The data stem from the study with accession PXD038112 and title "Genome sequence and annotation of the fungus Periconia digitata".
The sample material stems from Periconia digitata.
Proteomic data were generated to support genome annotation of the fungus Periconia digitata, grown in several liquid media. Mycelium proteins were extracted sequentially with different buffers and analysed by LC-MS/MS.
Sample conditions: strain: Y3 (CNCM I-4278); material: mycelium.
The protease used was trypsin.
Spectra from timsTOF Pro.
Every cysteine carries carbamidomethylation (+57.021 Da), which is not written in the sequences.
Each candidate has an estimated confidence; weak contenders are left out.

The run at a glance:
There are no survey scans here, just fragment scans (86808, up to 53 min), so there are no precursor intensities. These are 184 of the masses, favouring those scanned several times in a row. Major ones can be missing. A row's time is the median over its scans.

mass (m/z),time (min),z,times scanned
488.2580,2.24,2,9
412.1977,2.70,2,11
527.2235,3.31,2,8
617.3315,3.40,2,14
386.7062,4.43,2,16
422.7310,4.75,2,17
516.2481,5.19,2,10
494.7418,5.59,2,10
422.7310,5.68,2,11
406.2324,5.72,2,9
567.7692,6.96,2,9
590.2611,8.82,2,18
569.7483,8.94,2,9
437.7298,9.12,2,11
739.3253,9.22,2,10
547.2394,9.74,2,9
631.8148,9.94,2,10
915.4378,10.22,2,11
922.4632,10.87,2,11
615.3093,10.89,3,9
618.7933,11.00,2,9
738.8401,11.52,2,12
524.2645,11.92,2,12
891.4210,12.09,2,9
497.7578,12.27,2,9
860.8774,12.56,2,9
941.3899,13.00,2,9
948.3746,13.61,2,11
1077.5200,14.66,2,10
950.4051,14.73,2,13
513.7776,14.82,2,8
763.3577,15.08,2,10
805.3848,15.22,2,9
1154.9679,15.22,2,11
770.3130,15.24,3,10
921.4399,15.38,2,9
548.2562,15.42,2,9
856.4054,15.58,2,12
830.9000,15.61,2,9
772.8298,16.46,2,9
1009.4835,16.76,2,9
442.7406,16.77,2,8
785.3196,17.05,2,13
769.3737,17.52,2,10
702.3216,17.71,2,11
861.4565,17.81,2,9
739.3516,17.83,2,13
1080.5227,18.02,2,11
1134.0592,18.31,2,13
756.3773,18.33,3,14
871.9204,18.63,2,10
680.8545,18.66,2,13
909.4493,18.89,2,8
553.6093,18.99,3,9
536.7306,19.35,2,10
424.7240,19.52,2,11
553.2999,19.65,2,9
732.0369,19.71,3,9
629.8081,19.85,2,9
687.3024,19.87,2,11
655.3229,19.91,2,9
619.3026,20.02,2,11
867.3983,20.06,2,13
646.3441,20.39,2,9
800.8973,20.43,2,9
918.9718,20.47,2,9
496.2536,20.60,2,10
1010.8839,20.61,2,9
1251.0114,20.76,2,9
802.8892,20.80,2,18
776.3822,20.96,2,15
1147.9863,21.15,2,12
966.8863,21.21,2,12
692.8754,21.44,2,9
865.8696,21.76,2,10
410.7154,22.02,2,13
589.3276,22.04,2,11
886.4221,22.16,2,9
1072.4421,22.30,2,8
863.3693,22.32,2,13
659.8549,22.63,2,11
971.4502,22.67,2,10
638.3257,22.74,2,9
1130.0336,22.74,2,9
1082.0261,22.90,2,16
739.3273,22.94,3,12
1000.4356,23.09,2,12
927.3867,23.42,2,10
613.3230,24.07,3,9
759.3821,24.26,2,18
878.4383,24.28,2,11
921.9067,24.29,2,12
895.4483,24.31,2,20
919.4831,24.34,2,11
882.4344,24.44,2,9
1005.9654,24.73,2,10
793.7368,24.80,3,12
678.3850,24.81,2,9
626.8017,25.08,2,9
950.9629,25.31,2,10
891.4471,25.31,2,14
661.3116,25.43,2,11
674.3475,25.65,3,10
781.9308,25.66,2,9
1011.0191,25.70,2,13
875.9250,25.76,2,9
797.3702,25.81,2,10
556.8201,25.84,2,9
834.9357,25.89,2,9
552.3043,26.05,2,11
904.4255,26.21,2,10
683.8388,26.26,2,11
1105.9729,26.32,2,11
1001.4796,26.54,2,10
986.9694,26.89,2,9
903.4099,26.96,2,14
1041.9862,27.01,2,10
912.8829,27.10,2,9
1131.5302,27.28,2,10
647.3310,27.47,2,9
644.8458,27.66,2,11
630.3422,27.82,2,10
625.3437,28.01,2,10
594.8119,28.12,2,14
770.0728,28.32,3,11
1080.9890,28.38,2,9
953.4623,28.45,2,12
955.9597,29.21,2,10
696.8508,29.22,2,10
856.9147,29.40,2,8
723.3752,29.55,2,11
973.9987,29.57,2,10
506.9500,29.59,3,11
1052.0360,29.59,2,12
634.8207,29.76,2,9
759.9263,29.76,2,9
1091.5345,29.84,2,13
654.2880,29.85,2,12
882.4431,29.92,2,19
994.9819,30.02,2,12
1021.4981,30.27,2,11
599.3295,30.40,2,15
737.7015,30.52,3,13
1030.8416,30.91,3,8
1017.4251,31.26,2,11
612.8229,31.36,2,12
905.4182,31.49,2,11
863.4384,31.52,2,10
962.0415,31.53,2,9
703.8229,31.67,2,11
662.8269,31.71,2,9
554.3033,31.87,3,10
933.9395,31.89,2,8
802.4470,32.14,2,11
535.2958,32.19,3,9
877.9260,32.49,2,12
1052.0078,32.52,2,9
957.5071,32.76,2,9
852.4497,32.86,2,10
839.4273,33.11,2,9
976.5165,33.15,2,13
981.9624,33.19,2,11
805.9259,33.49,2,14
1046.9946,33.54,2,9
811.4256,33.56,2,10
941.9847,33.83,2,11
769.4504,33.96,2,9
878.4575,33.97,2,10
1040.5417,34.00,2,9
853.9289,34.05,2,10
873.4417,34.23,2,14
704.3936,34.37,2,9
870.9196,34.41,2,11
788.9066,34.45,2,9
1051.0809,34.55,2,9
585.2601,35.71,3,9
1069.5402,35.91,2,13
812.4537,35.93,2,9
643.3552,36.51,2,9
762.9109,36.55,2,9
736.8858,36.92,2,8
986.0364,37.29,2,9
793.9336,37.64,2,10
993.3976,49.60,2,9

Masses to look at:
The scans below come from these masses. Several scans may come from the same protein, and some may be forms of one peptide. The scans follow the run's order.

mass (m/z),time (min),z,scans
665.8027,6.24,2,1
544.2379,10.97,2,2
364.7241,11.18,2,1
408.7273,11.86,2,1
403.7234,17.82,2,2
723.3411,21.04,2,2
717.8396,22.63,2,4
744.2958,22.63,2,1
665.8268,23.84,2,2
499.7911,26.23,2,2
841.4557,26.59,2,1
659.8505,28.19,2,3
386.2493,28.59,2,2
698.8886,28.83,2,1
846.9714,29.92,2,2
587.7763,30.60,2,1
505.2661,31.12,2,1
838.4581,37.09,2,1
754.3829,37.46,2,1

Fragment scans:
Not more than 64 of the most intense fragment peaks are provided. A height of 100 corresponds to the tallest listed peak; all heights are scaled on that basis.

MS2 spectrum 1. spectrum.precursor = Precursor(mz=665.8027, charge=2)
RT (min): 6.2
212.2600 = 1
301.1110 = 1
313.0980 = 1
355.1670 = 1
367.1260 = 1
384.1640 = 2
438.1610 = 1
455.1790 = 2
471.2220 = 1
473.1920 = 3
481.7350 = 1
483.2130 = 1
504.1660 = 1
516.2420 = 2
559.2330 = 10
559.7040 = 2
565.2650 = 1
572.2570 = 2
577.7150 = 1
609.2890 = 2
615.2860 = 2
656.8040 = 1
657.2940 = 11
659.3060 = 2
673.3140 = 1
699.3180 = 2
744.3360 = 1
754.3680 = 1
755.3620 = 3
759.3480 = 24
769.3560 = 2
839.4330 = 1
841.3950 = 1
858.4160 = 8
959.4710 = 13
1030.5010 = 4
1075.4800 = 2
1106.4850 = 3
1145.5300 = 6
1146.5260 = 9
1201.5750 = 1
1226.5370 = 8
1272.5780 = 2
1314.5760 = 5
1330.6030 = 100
Annotated peaks:
1330.6030	precursor+
759.3480	y6+
959.4710	y8+
657.2940	precursor-NH3++
559.2330	y4+
858.4160	y7+
1145.5300	y10+
1030.5010	y9+
755.3620	b8-NH3+
473.1920	b5+
572.2570	b6+
455.1790	b5-H2O+
301.1110	b3+
656.8040	precursor-H2O++
841.3950	y7-NH3+
754.3680	b8-H2O+
673.3140	b7+
471.2220	y8-H2O++
Assignment: NADATVTVCHSR
Assignment confidence: 99%
From: C-1-tetrahydrofolate synthase, cytoplasmic (PDIGIT_LOCUS15398, A0A9W4UXH0)

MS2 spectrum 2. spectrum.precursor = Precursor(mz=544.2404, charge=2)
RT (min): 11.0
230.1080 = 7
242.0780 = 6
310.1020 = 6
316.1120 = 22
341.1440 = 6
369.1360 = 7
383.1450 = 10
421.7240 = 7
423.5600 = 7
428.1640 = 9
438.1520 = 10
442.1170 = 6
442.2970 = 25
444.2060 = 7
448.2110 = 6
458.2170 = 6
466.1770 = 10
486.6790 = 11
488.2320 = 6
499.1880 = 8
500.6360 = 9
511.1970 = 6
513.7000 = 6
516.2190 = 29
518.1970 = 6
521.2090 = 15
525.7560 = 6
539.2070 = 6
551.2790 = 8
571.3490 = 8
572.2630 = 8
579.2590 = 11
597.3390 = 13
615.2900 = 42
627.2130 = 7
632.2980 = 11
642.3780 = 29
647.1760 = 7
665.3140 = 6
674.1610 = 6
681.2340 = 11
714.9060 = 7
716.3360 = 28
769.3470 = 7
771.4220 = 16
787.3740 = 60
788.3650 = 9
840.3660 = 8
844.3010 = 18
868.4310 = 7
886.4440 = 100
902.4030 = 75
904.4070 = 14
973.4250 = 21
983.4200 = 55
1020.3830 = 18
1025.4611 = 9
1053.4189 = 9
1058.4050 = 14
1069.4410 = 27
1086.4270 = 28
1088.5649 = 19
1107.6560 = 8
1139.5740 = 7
Compared with scan 1, this peptide measures about 243.12 Da lighter. Recurring here: scan 1's b6+. Shifted by that mass: that scan's y4+ to 316.1120 (y2+ here), y6+ to 516.2190 (y4+ here), y7+ to 615.2900 (y5+ here), y8+ to 716.3360 (y6+ here), y9+ to 787.3740 (y7+ here).
Annotated peaks:
902.4030	y8+
787.3740	y7+
615.2900	y5+
516.2190	y4+
716.3360	y6+
316.1120	y2+
973.4250	y9+
572.2630	b6+
Assignment: NADATVTVCH
Assignment confidence: 99%
From: C-1-tetrahydrofolate synthase, cytoplasmic (PDIGIT_LOCUS15398, A0A9W4UXH0)

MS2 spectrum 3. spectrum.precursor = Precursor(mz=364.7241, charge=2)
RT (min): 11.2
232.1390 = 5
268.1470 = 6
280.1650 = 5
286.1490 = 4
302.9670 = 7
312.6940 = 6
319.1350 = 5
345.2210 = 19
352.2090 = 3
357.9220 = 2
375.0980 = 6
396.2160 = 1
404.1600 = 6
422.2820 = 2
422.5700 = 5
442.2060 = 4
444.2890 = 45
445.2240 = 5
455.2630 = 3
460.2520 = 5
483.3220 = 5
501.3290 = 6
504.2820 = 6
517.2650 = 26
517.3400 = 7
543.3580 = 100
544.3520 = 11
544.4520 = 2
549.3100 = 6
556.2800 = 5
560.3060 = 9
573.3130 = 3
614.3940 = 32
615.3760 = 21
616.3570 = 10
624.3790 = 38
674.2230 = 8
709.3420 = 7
Annotated peaks:
543.3580	y5+
444.2890	y4+
614.3940	y6+
345.2210	y3+
232.1390	y2+
Assignment: NAVVLGR
Assignment confidence: 95%
From: C-1-tetrahydrofolate synthase, cytoplasmic (PDIGIT_LOCUS15398, A0A9W4UXH0)

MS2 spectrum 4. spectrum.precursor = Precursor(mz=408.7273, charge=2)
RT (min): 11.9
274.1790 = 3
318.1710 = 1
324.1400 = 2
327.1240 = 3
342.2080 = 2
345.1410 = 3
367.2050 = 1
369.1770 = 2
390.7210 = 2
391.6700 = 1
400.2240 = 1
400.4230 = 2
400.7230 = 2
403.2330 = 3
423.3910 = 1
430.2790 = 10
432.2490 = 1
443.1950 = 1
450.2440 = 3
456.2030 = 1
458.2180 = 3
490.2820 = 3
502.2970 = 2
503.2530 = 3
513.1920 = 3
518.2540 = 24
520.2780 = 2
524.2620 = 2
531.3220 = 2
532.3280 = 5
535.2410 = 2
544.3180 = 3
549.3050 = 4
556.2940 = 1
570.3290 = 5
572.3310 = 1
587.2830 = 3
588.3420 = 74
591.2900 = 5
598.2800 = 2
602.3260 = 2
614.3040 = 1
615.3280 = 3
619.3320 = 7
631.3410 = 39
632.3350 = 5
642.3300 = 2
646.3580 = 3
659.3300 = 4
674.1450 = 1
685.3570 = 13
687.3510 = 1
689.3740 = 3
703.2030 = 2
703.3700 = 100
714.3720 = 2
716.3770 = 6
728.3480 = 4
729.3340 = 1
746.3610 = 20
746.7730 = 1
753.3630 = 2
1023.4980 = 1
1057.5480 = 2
Annotated peaks:
703.3700	y7+
588.3420	y6+
685.3570	y7-H2O+
430.2790	y4+
570.3290	y6-H2O+
345.1410	internal DGTA
458.2180	b5+
531.3220	y5+
342.2080	y3-NH3+
369.1770	b4-H2O+
Assignment: IDGTAIAR
Assignment confidence: 90%
From: C-1-tetrahydrofolate synthase, cytoplasmic (PDIGIT_LOCUS15398, A0A9W4UXH0)

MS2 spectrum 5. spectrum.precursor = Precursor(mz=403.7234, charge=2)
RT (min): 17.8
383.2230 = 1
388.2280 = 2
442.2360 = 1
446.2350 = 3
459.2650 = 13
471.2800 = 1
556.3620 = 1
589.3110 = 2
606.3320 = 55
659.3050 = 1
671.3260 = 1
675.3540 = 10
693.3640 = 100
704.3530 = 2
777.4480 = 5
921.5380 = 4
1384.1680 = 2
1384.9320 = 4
Annotated peaks:
693.3640	y6+
606.3320	y5+
459.2650	y4+
675.3540	y6-H2O+
589.3110	y5-NH3+
388.2280	y3+
442.2360	y4-NH3+
Assignment: ISFANVR
Assignment confidence: 95%
From: C-1-tetrahydrofolate synthase, cytoplasmic (PDIGIT_LOCUS15398, A0A9W4UXH0)

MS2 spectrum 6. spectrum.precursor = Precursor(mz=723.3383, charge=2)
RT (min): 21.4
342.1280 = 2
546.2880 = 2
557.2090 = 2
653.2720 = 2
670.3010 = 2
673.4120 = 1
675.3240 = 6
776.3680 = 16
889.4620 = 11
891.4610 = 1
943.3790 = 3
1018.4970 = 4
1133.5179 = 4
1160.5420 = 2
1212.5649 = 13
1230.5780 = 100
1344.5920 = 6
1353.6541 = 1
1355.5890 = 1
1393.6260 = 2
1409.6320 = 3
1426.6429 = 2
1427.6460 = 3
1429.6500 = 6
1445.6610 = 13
Annotated peaks:
1230.5780	y10+
776.3680	y6+
1445.6610	precursor+
1212.5649	y10-H2O+
889.4620	y7+
1344.5920	y11+
675.3240	y5+
1018.4970	y8+
1133.5179	y9+
653.2720	b6-NH3+
557.2090	b5+
546.2880	y4+
342.1280	internal PDE
670.3010	b6+
Assignment: TNPDELTEEEIR
Assignment confidence: 99%
From: C-1-tetrahydrofolate synthase, cytoplasmic (PDIGIT_LOCUS15398, A0A9W4UXH0)

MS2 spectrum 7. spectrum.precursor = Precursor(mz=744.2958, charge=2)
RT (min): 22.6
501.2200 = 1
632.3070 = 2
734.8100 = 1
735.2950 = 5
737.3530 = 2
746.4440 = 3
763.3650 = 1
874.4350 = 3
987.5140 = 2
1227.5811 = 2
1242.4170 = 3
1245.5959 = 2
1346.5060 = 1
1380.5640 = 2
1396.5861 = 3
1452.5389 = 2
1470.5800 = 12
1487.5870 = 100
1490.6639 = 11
Annotated peaks:
1487.5870	precursor+
735.2950	precursor-H2O++
1242.4170	b11+
763.3650	y6+
Assignment: AAEEASIDCELVK + an iron(III) ion in place of three protons (+52.911 Da) (site open)
Assignment confidence: 40%
Other contenders: something else (60%)
From: C-1-tetrahydrofolate synthase, cytoplasmic (PDIGIT_LOCUS15398, A0A9W4UXH0), if the peptide is right

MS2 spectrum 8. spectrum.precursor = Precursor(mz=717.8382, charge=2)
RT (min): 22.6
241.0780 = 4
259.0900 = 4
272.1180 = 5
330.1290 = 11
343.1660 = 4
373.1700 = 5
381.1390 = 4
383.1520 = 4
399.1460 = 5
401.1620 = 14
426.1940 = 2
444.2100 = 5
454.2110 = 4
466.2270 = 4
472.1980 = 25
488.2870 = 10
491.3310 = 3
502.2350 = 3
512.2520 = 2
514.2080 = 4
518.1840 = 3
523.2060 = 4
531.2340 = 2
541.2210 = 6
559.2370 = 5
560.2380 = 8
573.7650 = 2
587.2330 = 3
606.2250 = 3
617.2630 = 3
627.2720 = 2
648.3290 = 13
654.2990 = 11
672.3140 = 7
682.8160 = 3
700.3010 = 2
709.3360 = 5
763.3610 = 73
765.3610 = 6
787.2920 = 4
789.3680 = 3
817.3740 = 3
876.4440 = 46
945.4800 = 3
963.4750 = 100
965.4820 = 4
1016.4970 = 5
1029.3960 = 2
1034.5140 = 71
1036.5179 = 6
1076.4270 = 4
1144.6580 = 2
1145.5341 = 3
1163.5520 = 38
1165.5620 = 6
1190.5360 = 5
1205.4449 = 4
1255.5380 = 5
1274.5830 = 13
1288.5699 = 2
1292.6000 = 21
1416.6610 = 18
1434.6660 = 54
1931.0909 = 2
Annotated peaks:
963.4750	y8+
763.3610	y6+
1034.5140	y9+
1434.6660	precursor+
876.4440	y7+
1163.5520	y10+
472.1980	b5+
1292.6000	y11+
401.1620	b4+
648.3290	y5+
1274.5830	y11-H2O+
654.2990	b7-H2O+
330.1290	internal AEE
672.3140	b7+
541.2210	b6-H2O+
272.1180	b3+
1016.4970	y9-H2O+
709.3360	precursor-NH3++
373.1700	a4+
559.2370	b6+
383.1520	b4-H2O+
241.0780	internal EE-H2O
1076.4270	b10+
259.0900	internal EE
1145.5341	y10-H2O+
945.4800	y8-H2O+
573.7650	y10-NH3++
1288.5699	b12+
531.2340	a6+
Assignment: AAEEASIDCELVK
Assignment confidence: 99%
From: C-1-tetrahydrofolate synthase, cytoplasmic (PDIGIT_LOCUS15398, A0A9W4UXH0)

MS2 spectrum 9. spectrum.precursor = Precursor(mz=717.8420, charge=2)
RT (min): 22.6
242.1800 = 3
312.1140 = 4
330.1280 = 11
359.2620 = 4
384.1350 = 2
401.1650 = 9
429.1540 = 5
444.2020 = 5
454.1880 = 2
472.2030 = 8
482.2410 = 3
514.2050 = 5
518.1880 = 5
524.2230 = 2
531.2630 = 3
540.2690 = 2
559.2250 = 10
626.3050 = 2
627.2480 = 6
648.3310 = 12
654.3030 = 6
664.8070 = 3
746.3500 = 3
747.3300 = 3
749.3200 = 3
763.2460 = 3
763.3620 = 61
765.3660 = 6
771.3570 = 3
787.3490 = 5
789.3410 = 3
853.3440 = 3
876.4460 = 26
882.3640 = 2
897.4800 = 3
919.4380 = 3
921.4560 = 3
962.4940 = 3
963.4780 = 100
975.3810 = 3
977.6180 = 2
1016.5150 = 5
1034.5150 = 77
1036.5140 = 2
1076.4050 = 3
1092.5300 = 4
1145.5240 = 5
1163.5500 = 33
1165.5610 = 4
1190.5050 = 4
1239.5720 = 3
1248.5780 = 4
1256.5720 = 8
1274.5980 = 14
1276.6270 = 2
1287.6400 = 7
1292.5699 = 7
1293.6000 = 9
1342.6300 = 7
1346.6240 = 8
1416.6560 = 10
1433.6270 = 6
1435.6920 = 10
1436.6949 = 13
Same precursor as scan 8 and at about the same time. Recurring here: that scan's b6+, b10+, y5+, y6+, y7+, y8+, y9+ and y10+.
Annotated peaks:
963.4780	y8+
1034.5150	y9+
763.3620	y6+
1163.5500	y10+
876.4460	y7+
1274.5980	y11-H2O+
648.3310	y5+
330.1280	internal AEE
559.2250	b6+
401.1650	b4+
472.2030	b5+
1346.6240	y12-NH3+
654.3030	b7-H2O+
787.3490	b8+
1016.5150	y9-H2O+
518.1880	internal IDCE
359.2620	y3+
482.2410	y8++
1076.4050	b10+
454.1880	b5-H2O+
Assignment: AAEEASIDCELVK
Assignment confidence: 99%
From: C-1-tetrahydrofolate synthase, cytoplasmic (PDIGIT_LOCUS15398, A0A9W4UXH0)

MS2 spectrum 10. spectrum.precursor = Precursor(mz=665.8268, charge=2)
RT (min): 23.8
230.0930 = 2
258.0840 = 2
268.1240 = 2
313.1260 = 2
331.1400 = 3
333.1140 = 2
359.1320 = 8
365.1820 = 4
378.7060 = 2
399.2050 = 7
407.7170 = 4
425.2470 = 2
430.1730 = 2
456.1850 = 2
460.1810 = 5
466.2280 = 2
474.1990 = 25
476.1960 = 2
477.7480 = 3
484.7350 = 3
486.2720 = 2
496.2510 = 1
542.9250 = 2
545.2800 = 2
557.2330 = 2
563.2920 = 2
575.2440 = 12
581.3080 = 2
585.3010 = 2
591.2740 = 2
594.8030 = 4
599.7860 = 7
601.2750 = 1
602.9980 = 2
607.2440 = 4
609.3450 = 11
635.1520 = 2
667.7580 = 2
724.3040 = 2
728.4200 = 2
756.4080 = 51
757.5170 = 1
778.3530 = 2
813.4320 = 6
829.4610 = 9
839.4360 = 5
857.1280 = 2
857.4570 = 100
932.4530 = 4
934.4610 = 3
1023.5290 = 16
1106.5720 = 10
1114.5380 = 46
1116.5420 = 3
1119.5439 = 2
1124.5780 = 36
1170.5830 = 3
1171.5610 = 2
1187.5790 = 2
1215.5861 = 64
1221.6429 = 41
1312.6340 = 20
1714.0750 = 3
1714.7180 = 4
Annotated peaks:
857.4570	b8+
1215.5861	b11+
756.4080	b7+
1114.5380	b10+
474.1990	y4+
575.2440	y5+
609.3450	b6+
829.4610	a8+
359.1320	y3-H2O+
399.2050	b4+
599.7860	b11-NH3++
460.1810	internal TPCT
839.4360	b8-H2O+
932.4530	y8+
728.4200	a7+
456.1850	y4-H2O+
557.2330	y5-H2O+
378.7060	b7++
496.2510	b5+
Assignment: RGGQPLFTPCTP
Assignment confidence: 99%
From: C-1-tetrahydrofolate synthase, cytoplasmic (PDIGIT_LOCUS15398, A0A9W4UXH0)

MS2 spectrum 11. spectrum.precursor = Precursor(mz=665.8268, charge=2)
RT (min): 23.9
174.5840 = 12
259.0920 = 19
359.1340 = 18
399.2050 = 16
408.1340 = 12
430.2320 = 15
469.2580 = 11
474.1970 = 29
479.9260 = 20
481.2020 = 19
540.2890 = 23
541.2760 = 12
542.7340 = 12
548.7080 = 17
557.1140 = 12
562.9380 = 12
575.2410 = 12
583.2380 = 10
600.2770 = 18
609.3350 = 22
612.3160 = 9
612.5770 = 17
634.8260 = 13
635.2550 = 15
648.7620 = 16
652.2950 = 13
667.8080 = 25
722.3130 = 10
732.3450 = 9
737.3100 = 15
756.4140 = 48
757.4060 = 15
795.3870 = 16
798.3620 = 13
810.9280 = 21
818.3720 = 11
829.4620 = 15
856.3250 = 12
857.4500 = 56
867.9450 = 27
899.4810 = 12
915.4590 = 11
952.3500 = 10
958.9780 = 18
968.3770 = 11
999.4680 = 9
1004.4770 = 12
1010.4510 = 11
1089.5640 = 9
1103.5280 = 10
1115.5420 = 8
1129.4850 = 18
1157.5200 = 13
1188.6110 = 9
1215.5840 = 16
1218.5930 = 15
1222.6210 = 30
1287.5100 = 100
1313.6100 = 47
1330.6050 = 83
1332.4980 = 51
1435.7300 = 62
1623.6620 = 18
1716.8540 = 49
The same precursor as scan 10 and at about the same time. The peaks in common include that scan's b4+, b6+, b7+, b8+, b11+, y4+ and y5+.
Annotated peaks:
857.4500	b8+
756.4140	b7+
474.1970	y4+
609.3350	b6+
359.1340	y3-H2O+
399.2050	b4+
1215.5840	b11+
829.4620	a8+
1157.5200	y11-NH3+
575.2410	y5+
722.3130	y6+
Assignment: RGGQPLFTPCTP
Assignment confidence: 85%
Other contenders: something else (15%)
From: C-1-tetrahydrofolate synthase, cytoplasmic (PDIGIT_LOCUS15398, A0A9W4UXH0)

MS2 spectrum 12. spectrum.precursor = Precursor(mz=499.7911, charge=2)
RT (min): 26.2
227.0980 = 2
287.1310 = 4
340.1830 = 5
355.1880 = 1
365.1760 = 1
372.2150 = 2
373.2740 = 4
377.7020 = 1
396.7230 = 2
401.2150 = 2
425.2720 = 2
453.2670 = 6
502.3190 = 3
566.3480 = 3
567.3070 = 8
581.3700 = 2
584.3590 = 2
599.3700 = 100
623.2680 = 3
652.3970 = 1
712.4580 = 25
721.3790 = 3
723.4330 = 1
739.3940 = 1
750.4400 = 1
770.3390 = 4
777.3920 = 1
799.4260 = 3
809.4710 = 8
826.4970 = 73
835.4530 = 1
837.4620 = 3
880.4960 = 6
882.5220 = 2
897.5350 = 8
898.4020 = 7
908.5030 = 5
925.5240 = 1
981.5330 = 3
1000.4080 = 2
Annotated peaks:
599.3700	y5+
826.4970	y7+
712.4580	y6+
897.5350	y8+
809.4710	y7-NH3+
453.2670	internal IPEL
880.4960	y8-NH3+
340.1830	internal IPE
373.2740	y3+
287.1310	b3+
502.3190	y4+
721.3790	b7-H2O+
581.3700	y5-H2O+
835.4530	b8-NH3+
739.3940	b7+
Assignment: TANIPELIK
Assignment confidence: 99%
From: C-1-tetrahydrofolate synthase, cytoplasmic (PDIGIT_LOCUS15398, A0A9W4UXH0)

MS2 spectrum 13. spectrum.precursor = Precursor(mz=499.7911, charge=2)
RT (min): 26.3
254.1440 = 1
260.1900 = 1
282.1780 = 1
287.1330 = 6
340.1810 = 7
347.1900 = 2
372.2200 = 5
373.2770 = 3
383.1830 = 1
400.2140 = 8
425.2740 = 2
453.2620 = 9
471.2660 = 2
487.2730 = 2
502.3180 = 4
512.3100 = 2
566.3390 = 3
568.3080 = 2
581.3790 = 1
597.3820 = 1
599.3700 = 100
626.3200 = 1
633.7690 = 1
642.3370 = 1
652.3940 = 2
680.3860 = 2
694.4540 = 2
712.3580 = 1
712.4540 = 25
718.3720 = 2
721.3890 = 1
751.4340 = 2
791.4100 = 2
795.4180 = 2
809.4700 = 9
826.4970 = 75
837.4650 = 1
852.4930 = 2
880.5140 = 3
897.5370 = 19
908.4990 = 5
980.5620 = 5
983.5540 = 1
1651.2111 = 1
Same precursor as scan 12 and at about the same time. Shared peaks include scan 12's b3+, y3+, y4+, y5+, y6+, y7+ and y8+.
Annotated peaks:
599.3700	y5+
826.4970	y7+
712.4540	y6+
897.5370	y8+
809.4700	y7-NH3+
400.2140	b4+
340.1810	internal IPE
287.1330	b3+
372.2200	a4+
502.3180	y4+
880.5140	y8-NH3+
373.2770	y3+
694.4540	y6-H2O+
721.3890	b7-H2O+
260.1900	y2+
383.1830	b4-NH3+
626.3200	b6+
Assignment: TANIPELIK
Assignment confidence: 99%
From: C-1-tetrahydrofolate synthase, cytoplasmic (PDIGIT_LOCUS15398, A0A9W4UXH0)

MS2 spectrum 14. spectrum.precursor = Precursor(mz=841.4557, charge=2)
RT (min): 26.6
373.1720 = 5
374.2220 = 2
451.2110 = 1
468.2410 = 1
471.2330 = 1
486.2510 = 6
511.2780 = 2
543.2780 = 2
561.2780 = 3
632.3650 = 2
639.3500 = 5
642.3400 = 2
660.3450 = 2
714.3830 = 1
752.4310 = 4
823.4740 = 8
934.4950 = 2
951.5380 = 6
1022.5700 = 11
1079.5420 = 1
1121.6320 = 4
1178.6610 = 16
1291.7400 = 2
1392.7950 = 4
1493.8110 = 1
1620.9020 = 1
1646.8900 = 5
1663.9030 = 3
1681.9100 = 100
Annotated peaks:
1681.9100	precursor+
1178.6610	y12+
1022.5700	y10+
823.4740	y8+
486.2510	b5-H2O+
951.5380	y9+
373.1720	b4-H2O+
639.3500	y6+
1392.7950	y14+
1121.6320	y11+
752.4310	y7+
561.2780	b6+
660.3450	b7+
1291.7400	y13+
642.3400	b7-H2O+
543.2780	b6-H2O+
934.4950	y9-NH3+
1493.8110	y15+
Assignment: STTTIGVAQALGAHLNK
Assignment confidence: 99%
From: C-1-tetrahydrofolate synthase, cytoplasmic (PDIGIT_LOCUS15398, A0A9W4UXH0)

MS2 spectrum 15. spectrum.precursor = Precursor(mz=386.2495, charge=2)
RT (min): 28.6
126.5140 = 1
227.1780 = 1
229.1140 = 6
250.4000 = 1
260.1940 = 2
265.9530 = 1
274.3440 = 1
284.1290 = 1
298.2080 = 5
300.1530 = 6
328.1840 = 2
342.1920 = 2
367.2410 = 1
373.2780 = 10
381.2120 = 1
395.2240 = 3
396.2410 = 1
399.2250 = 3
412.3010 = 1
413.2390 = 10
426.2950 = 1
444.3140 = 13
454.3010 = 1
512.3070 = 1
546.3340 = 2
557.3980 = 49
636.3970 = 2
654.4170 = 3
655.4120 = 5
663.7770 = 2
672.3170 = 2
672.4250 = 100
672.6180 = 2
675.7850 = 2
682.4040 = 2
Annotated peaks:
672.4250	y6+
557.3980	y5+
444.3140	y4+
373.2780	y3+
413.2390	internal DLAL
300.1530	internal DLA
298.2080	internal LAL
654.4170	y6-H2O+
399.2250	b4+
328.1840	b3+
260.1940	y2+
381.2120	b4-H2O+
512.3070	b5+
Assignment: VDLALLK
Assignment confidence: 98%
From: C-1-tetrahydrofolate synthase, cytoplasmic (PDIGIT_LOCUS15398, A0A9W4UXH0)

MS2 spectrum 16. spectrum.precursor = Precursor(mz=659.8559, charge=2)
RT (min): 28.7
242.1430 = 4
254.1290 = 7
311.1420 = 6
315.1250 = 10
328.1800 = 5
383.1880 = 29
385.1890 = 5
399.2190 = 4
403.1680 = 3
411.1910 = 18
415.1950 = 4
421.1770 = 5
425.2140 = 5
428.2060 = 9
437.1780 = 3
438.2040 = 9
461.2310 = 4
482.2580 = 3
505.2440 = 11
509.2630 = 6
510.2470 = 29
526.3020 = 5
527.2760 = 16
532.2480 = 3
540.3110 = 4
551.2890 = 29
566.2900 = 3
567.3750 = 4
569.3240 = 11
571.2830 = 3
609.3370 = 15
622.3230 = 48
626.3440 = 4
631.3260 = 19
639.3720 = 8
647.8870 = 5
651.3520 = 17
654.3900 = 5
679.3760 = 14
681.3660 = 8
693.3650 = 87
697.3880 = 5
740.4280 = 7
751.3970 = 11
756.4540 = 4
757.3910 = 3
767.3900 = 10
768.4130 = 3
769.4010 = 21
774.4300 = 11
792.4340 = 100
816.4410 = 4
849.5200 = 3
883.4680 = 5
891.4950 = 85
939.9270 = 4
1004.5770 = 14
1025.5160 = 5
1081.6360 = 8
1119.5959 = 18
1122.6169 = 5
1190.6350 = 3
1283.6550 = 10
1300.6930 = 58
Annotated peaks:
792.4340	y8+
693.3650	y7+
891.4950	y9+
622.3230	y6+
551.2890	y5+
510.2470	b5-NH3+
1119.5959	y11+
411.1910	b4-NH3+
651.3520	precursor-NH3++
527.2760	b5+
679.3760	b7-H2O+
1004.5770	y10+
751.3970	b8-NH3+
315.1250	b3+
428.2060	b4+
438.2040	y4+
509.2630	b5-H2O+
421.1770	y4-NH3+
328.1800	internal DIV
697.3880	b7+
399.2190	internal ADIV
626.3440	b6+
1190.6350	y12+
768.4130	b8+
Assignment: QADIVVAAIGQPH
Assignment confidence: 99%
From: C-1-tetrahydrofolate synthase, cytoplasmic (PDIGIT_LOCUS15398, A0A9W4UXH0)

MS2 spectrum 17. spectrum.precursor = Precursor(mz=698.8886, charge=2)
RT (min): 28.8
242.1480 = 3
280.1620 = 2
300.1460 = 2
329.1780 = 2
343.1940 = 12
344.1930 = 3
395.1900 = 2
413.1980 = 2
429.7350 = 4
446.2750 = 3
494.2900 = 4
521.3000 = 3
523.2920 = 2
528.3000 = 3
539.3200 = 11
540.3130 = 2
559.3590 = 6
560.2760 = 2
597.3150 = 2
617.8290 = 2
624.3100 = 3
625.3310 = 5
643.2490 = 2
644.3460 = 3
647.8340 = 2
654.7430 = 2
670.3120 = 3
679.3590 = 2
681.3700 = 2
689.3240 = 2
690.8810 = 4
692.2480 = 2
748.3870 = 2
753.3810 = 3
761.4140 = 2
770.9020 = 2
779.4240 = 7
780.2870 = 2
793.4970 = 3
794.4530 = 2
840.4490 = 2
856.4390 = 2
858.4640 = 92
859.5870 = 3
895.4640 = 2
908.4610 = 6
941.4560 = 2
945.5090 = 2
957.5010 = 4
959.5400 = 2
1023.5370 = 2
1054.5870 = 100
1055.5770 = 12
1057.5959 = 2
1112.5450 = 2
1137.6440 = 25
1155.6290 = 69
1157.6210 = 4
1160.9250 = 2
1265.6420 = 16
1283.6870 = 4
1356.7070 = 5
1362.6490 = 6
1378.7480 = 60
Annotated peaks:
1054.5870	y10+
858.4640	y8+
1155.6290	y11+
343.1940	b3+
539.3200	b5+
559.3590	y5+
1283.6870	y12+
429.7350	y8++
521.3000	b5-H2O+
242.1480	b2+
446.2750	y4+
413.1980	internal PSDI
761.4140	y7+
840.4490	y8-H2O+
329.1780	y6-NH3++
Assignment: LQTPVPSDIAISR
Assignment confidence: 99%
From: C-1-tetrahydrofolate synthase, cytoplasmic (PDIGIT_LOCUS15398, A0A9W4UXH0)

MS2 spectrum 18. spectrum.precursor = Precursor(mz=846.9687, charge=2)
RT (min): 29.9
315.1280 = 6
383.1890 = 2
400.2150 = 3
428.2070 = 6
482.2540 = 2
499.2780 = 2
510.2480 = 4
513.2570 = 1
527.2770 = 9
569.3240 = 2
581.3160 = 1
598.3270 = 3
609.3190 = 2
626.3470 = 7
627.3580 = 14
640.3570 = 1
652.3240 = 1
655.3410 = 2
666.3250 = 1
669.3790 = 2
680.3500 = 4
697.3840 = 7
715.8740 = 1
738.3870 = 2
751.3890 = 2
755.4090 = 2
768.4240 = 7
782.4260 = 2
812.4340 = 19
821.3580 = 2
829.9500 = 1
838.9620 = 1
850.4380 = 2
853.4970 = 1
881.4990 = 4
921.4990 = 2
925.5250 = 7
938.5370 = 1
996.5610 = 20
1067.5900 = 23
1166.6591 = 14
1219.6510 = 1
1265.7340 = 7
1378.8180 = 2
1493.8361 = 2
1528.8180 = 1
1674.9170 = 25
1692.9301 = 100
Against scan 16, the neutral mass is about 374.23 Da heavier. Shared peaks include that scan's b3+, b4+, b5+, b6+, b7+ and b8+. Moved by the same mass: that scan's y4+ to 812.4340 (y7+ here), y5+ to 925.5250 (y8+ here), y6+ to 996.5610 (y9+ here), y7+ to 1067.5900 (y10+ here), y8+ to 1166.6591 (y11+ here).
Annotated peaks:
1692.9301	precursor+
1067.5900	y10+
996.5610	y9+
812.4340	y7+
1166.6591	y11+
627.3580	y5+
527.2770	b5+
768.4240	b8+
626.3470	b6+
925.5250	y8+
697.3840	b7+
1265.7340	y12+
428.2070	b4+
315.1280	b3+
510.2480	b5-NH3+
881.4990	b9+
680.3500	b7-NH3+
400.2150	a4+
755.4090	y6+
921.4990	b10-NH3+
609.3190	b6-NH3+
751.3890	b8-NH3+
738.3870	y6-NH3+
1378.8180	y13+
1493.8361	y14+
1528.8180	b15-H2O+
938.5370	b10+
715.8740	b14-NH3++
Assignment: QADIVVAAIGQPHFVK
Assignment confidence: 99%
From: C-1-tetrahydrofolate synthase, cytoplasmic (PDIGIT_LOCUS15398, A0A9W4UXH0)

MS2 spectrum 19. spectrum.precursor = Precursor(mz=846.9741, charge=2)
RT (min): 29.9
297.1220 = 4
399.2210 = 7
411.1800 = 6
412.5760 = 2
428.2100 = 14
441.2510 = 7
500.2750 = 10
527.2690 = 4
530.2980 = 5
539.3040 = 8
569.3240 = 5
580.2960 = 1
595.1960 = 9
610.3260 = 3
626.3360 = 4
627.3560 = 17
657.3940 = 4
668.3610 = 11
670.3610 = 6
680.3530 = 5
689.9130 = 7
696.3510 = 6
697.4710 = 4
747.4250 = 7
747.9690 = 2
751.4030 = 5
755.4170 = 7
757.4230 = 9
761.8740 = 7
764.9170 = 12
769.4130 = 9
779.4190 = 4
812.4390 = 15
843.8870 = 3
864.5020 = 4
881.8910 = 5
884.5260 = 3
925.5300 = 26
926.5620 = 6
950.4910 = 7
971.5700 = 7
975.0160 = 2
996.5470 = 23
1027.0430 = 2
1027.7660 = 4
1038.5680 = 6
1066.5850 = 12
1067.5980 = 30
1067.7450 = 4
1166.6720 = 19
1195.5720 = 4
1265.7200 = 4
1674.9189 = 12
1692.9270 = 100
The same precursor as scan 18 and at about the same time. Recurring here: that scan's y5+, y6+, y7+, y8+, y9+, y10+, y11+ and y12+.
Annotated peaks:
1692.9270	precursor+
1067.5980	y10+
925.5300	y8+
996.5470	y9+
1166.6720	y11+
627.3560	y5+
812.4390	y7+
428.2100	b4+
764.9170	b15-H2O++
1066.5850	b11+
747.4250	y14++
755.4170	y6+
689.9130	y13++
399.2210	internal ADIV
411.1800	b4-NH3+
751.4030	b8-NH3+
680.3530	b7-NH3+
530.2980	y4+
1265.7200	y12+
297.1220	b3-H2O+
610.3260	y5-NH3+
Assignment: QADIVVAAIGQPHFVK
Assignment confidence: 99%
From: C-1-tetrahydrofolate synthase, cytoplasmic (PDIGIT_LOCUS15398, A0A9W4UXH0)

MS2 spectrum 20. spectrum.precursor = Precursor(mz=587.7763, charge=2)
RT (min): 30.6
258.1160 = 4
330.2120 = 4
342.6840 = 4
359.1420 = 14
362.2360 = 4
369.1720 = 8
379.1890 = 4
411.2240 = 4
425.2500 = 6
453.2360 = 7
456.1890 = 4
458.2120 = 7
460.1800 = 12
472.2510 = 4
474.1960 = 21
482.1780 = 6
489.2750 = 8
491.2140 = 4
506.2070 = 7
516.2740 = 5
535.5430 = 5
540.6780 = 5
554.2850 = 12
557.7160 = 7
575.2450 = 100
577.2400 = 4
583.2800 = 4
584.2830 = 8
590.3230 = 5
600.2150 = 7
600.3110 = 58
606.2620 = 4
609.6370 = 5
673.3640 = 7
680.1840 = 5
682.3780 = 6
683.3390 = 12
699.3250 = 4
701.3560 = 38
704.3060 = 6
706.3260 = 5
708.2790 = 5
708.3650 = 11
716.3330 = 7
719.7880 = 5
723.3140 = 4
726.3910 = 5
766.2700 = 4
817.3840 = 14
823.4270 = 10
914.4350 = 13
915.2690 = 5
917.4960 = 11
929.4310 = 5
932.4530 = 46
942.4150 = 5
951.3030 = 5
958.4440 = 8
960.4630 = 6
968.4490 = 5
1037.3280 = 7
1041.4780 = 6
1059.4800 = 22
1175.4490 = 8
Compared with scan 10, the neutral mass is about 156.10 Da lighter. Shared peaks include scan 10's y4+, y5+ and y8+. Shifted by that mass: scan 10's b6+ to 453.2360 (b5+ here), b7+ to 600.3110 (b6+ here), b8+ to 701.3560 (b7+ here), b10+ to 958.4440 (b9+ here), b11+ to 1059.4800 (b10+ here).
Annotated peaks:
575.2450	y5+
600.3110	b6+
932.4530	y8+
701.3560	b7+
1059.4800	b10+
474.1960	y4+
359.1420	y3-H2O+
817.3840	y7-H2O+
914.4350	y8-H2O+
460.1800	internal TPCT
683.3390	b7-H2O+
958.4440	b9+
673.3640	a7+
453.2360	b5+
716.3330	internal PLFTPC
425.2500	a5+
1041.4780	b10-H2O+
704.3060	y6-H2O+
456.1890	y4-H2O+
583.2800	b6-NH3+
Assignment: GGQPLFTPCTP
Assignment confidence: 99%
From: C-1-tetrahydrofolate synthase, cytoplasmic (PDIGIT_LOCUS15398, A0A9W4UXH0)

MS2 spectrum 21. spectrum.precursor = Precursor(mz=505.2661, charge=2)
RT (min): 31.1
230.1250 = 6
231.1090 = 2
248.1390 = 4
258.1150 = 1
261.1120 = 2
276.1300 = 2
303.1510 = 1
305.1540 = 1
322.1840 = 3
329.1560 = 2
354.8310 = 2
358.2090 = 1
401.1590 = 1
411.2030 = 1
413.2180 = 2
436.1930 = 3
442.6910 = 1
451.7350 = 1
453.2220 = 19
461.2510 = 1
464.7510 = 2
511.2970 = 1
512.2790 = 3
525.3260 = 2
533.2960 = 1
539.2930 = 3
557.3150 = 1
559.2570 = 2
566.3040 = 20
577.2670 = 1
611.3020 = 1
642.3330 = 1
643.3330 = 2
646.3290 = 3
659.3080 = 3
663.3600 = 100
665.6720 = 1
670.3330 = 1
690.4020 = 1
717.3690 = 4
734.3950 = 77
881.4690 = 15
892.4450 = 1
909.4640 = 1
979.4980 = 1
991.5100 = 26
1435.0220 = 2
Annotated peaks:
663.3600	y5+
734.3950	y6+
566.3040	y4+
453.2220	y3+
881.4690	y7+
248.1390	a2+
717.3690	y6-NH3+
646.3290	y5-NH3+
436.1930	y3-NH3+
322.1840	y2+
539.2930	b5-H2O+
329.1560	b3-H2O+
276.1300	b2+
413.2180	internal APIM
557.3150	b5+
670.3330	b6-H2O+
305.1540	y2-NH3+
Assignment: QFAPIMFR
Assignment confidence: 99%
From: C-1-tetrahydrofolate synthase, cytoplasmic (PDIGIT_LOCUS15398, A0A9W4UXH0)

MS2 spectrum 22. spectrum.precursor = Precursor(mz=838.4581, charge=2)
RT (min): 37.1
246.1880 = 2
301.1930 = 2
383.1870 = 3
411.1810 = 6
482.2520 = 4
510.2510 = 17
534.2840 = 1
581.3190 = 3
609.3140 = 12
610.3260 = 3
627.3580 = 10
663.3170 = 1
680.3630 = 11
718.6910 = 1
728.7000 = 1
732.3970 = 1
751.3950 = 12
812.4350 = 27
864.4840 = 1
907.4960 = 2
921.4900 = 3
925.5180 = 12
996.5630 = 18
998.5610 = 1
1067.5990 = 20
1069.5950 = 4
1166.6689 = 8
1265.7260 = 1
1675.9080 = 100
Relative to scan 18, the neutral mass is about 17.02 Da lighter. Shared peaks include that scan's y5+, y7+, y8+, y9+, y10+, y11+ and y12+. Moved by the same mass: that scan's b4+ to 411.1810, b5+ to 510.2510, b6+ to 609.3140, b7+ to 680.3630, b8+ to 751.3950.
Annotated peaks:
1675.9080	precursor+
812.4350	y7+
1067.5990	y10+
996.5630	y9+
510.2510	b5+
751.3950	b8+
609.3140	b6+
925.5180	y8+
680.3630	b7+
627.3580	y5+
1166.6689	y11+
411.1810	b4+
610.3260	y5-NH3+
921.4900	b10+
383.1870	a4+
864.4840	b9+
1265.7260	y12+
Assignment: [Gln->pyro-Glu]-QADIVVAAIGQPHFVK
Assignment confidence: 99%
From: C-1-tetrahydrofolate synthase, cytoplasmic (PDIGIT_LOCUS15398, A0A9W4UXH0)

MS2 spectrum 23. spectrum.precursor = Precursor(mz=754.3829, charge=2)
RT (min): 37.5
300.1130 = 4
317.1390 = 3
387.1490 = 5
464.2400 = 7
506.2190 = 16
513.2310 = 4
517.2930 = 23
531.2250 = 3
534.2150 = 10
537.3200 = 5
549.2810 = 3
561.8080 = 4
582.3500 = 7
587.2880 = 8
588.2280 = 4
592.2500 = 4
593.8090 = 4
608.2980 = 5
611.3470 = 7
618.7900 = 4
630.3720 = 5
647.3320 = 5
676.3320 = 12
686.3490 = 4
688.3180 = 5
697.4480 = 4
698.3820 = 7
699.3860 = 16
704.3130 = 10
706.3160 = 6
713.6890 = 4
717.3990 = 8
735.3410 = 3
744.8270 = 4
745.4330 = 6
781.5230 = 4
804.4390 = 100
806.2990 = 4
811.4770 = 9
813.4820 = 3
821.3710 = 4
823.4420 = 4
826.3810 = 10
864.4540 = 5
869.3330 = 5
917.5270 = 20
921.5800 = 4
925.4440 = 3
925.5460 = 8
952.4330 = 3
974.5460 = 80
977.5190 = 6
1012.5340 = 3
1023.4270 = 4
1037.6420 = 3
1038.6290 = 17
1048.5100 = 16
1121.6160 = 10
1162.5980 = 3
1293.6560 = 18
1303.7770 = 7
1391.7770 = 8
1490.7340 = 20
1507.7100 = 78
Annotated peaks:
804.4390	y8+
974.5460	y10+
517.2930	y5+
917.5270	y9+
1293.6560	y13+
506.2190	a5+
699.3860	y7-H2O+
704.3130	b7+
1121.6160	y11+
534.2150	b5+
717.3990	y7+
630.3720	y6+
387.1490	b4+
647.3320	y13++
Assignment: DVDGFGISSIGELAK
Assignment confidence: 99%
From: C-1-tetrahydrofolate synthase, cytoplasmic (PDIGIT_LOCUS15398, A0A9W4UXH0)

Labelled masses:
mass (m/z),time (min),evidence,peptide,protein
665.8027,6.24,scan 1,NADATVTVCHSR,"C-1-tetrahydrofolate synthase, cytoplasmic (A0A9W4UXH0)"
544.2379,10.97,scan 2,NADATVTVCH,"C-1-tetrahydrofolate synthase, cytoplasmic (A0A9W4UXH0)"
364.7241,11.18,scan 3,NAVVLGR,"C-1-tetrahydrofolate synthase, cytoplasmic (A0A9W4UXH0)"
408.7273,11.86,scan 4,IDGTAIAR,"C-1-tetrahydrofolate synthase, cytoplasmic (A0A9W4UXH0)"
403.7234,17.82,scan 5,ISFANVR,"C-1-tetrahydrofolate synthase, cytoplasmic (A0A9W4UXH0)"
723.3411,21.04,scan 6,TNPDELTEEEIR,"C-1-tetrahydrofolate synthase, cytoplasmic (A0A9W4UXH0)"
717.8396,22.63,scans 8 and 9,AAEEASIDCELVK,"C-1-tetrahydrofolate synthase, cytoplasmic (A0A9W4UXH0)"
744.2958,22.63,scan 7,"AAEEASIDCELVK, carrying an iron(III) ion in place of three protons (+52.911 Da) at an undetermined site (only a guess)","C-1-tetrahydrofolate synthase, cytoplasmic (A0A9W4UXH0), if the peptide is right"
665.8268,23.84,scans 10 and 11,RGGQPLFTPCTP,"C-1-tetrahydrofolate synthase, cytoplasmic (A0A9W4UXH0)"
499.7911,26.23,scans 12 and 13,TANIPELIK,"C-1-tetrahydrofolate synthase, cytoplasmic (A0A9W4UXH0)"
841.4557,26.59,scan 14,STTTIGVAQALGAHLNK,"C-1-tetrahydrofolate synthase, cytoplasmic (A0A9W4UXH0)"
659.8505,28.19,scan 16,QADIVVAAIGQPH,"C-1-tetrahydrofolate synthase, cytoplasmic (A0A9W4UXH0)"
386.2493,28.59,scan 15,VDLALLK,"C-1-tetrahydrofolate synthase, cytoplasmic (A0A9W4UXH0)"
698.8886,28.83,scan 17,LQTPVPSDIAISR,"C-1-tetrahydrofolate synthase, cytoplasmic (A0A9W4UXH0)"
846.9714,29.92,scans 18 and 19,QADIVVAAIGQPHFVK,"C-1-tetrahydrofolate synthase, cytoplasmic (A0A9W4UXH0)"
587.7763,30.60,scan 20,GGQPLFTPCTP,"C-1-tetrahydrofolate synthase, cytoplasmic (A0A9W4UXH0)"
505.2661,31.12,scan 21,QFAPIMFR,"C-1-tetrahydrofolate synthase, cytoplasmic (A0A9W4UXH0)"
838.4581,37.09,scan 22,[Gln->pyro-Glu]-QADIVVAAIGQPHFVK,"C-1-tetrahydrofolate synthase, cytoplasmic (A0A9W4UXH0)"
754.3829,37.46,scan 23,DVDGFGISSIGELAK,"C-1-tetrahydrofolate synthase, cytoplasmic (A0A9W4UXH0)"

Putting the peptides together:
- Scans 1, 2, 3, 4, 5, 6, 8, 9, 10, 11, 12, 13, 14, 15, 16, 17, 18, 19, 20, 21, 22 and 23: 17 peptides of C-1-tetrahydrofolate synthase, cytoplasmic (PDIGIT_LOCUS15398, A0A9W4UXH0). These scans cover residues 84-91, 136-148, 198-224, 242-248, 262-298, 385-397, 428-434, 460-483, 561-568 and 578-589 of its 1018 residues. Scan 7 may belong here too.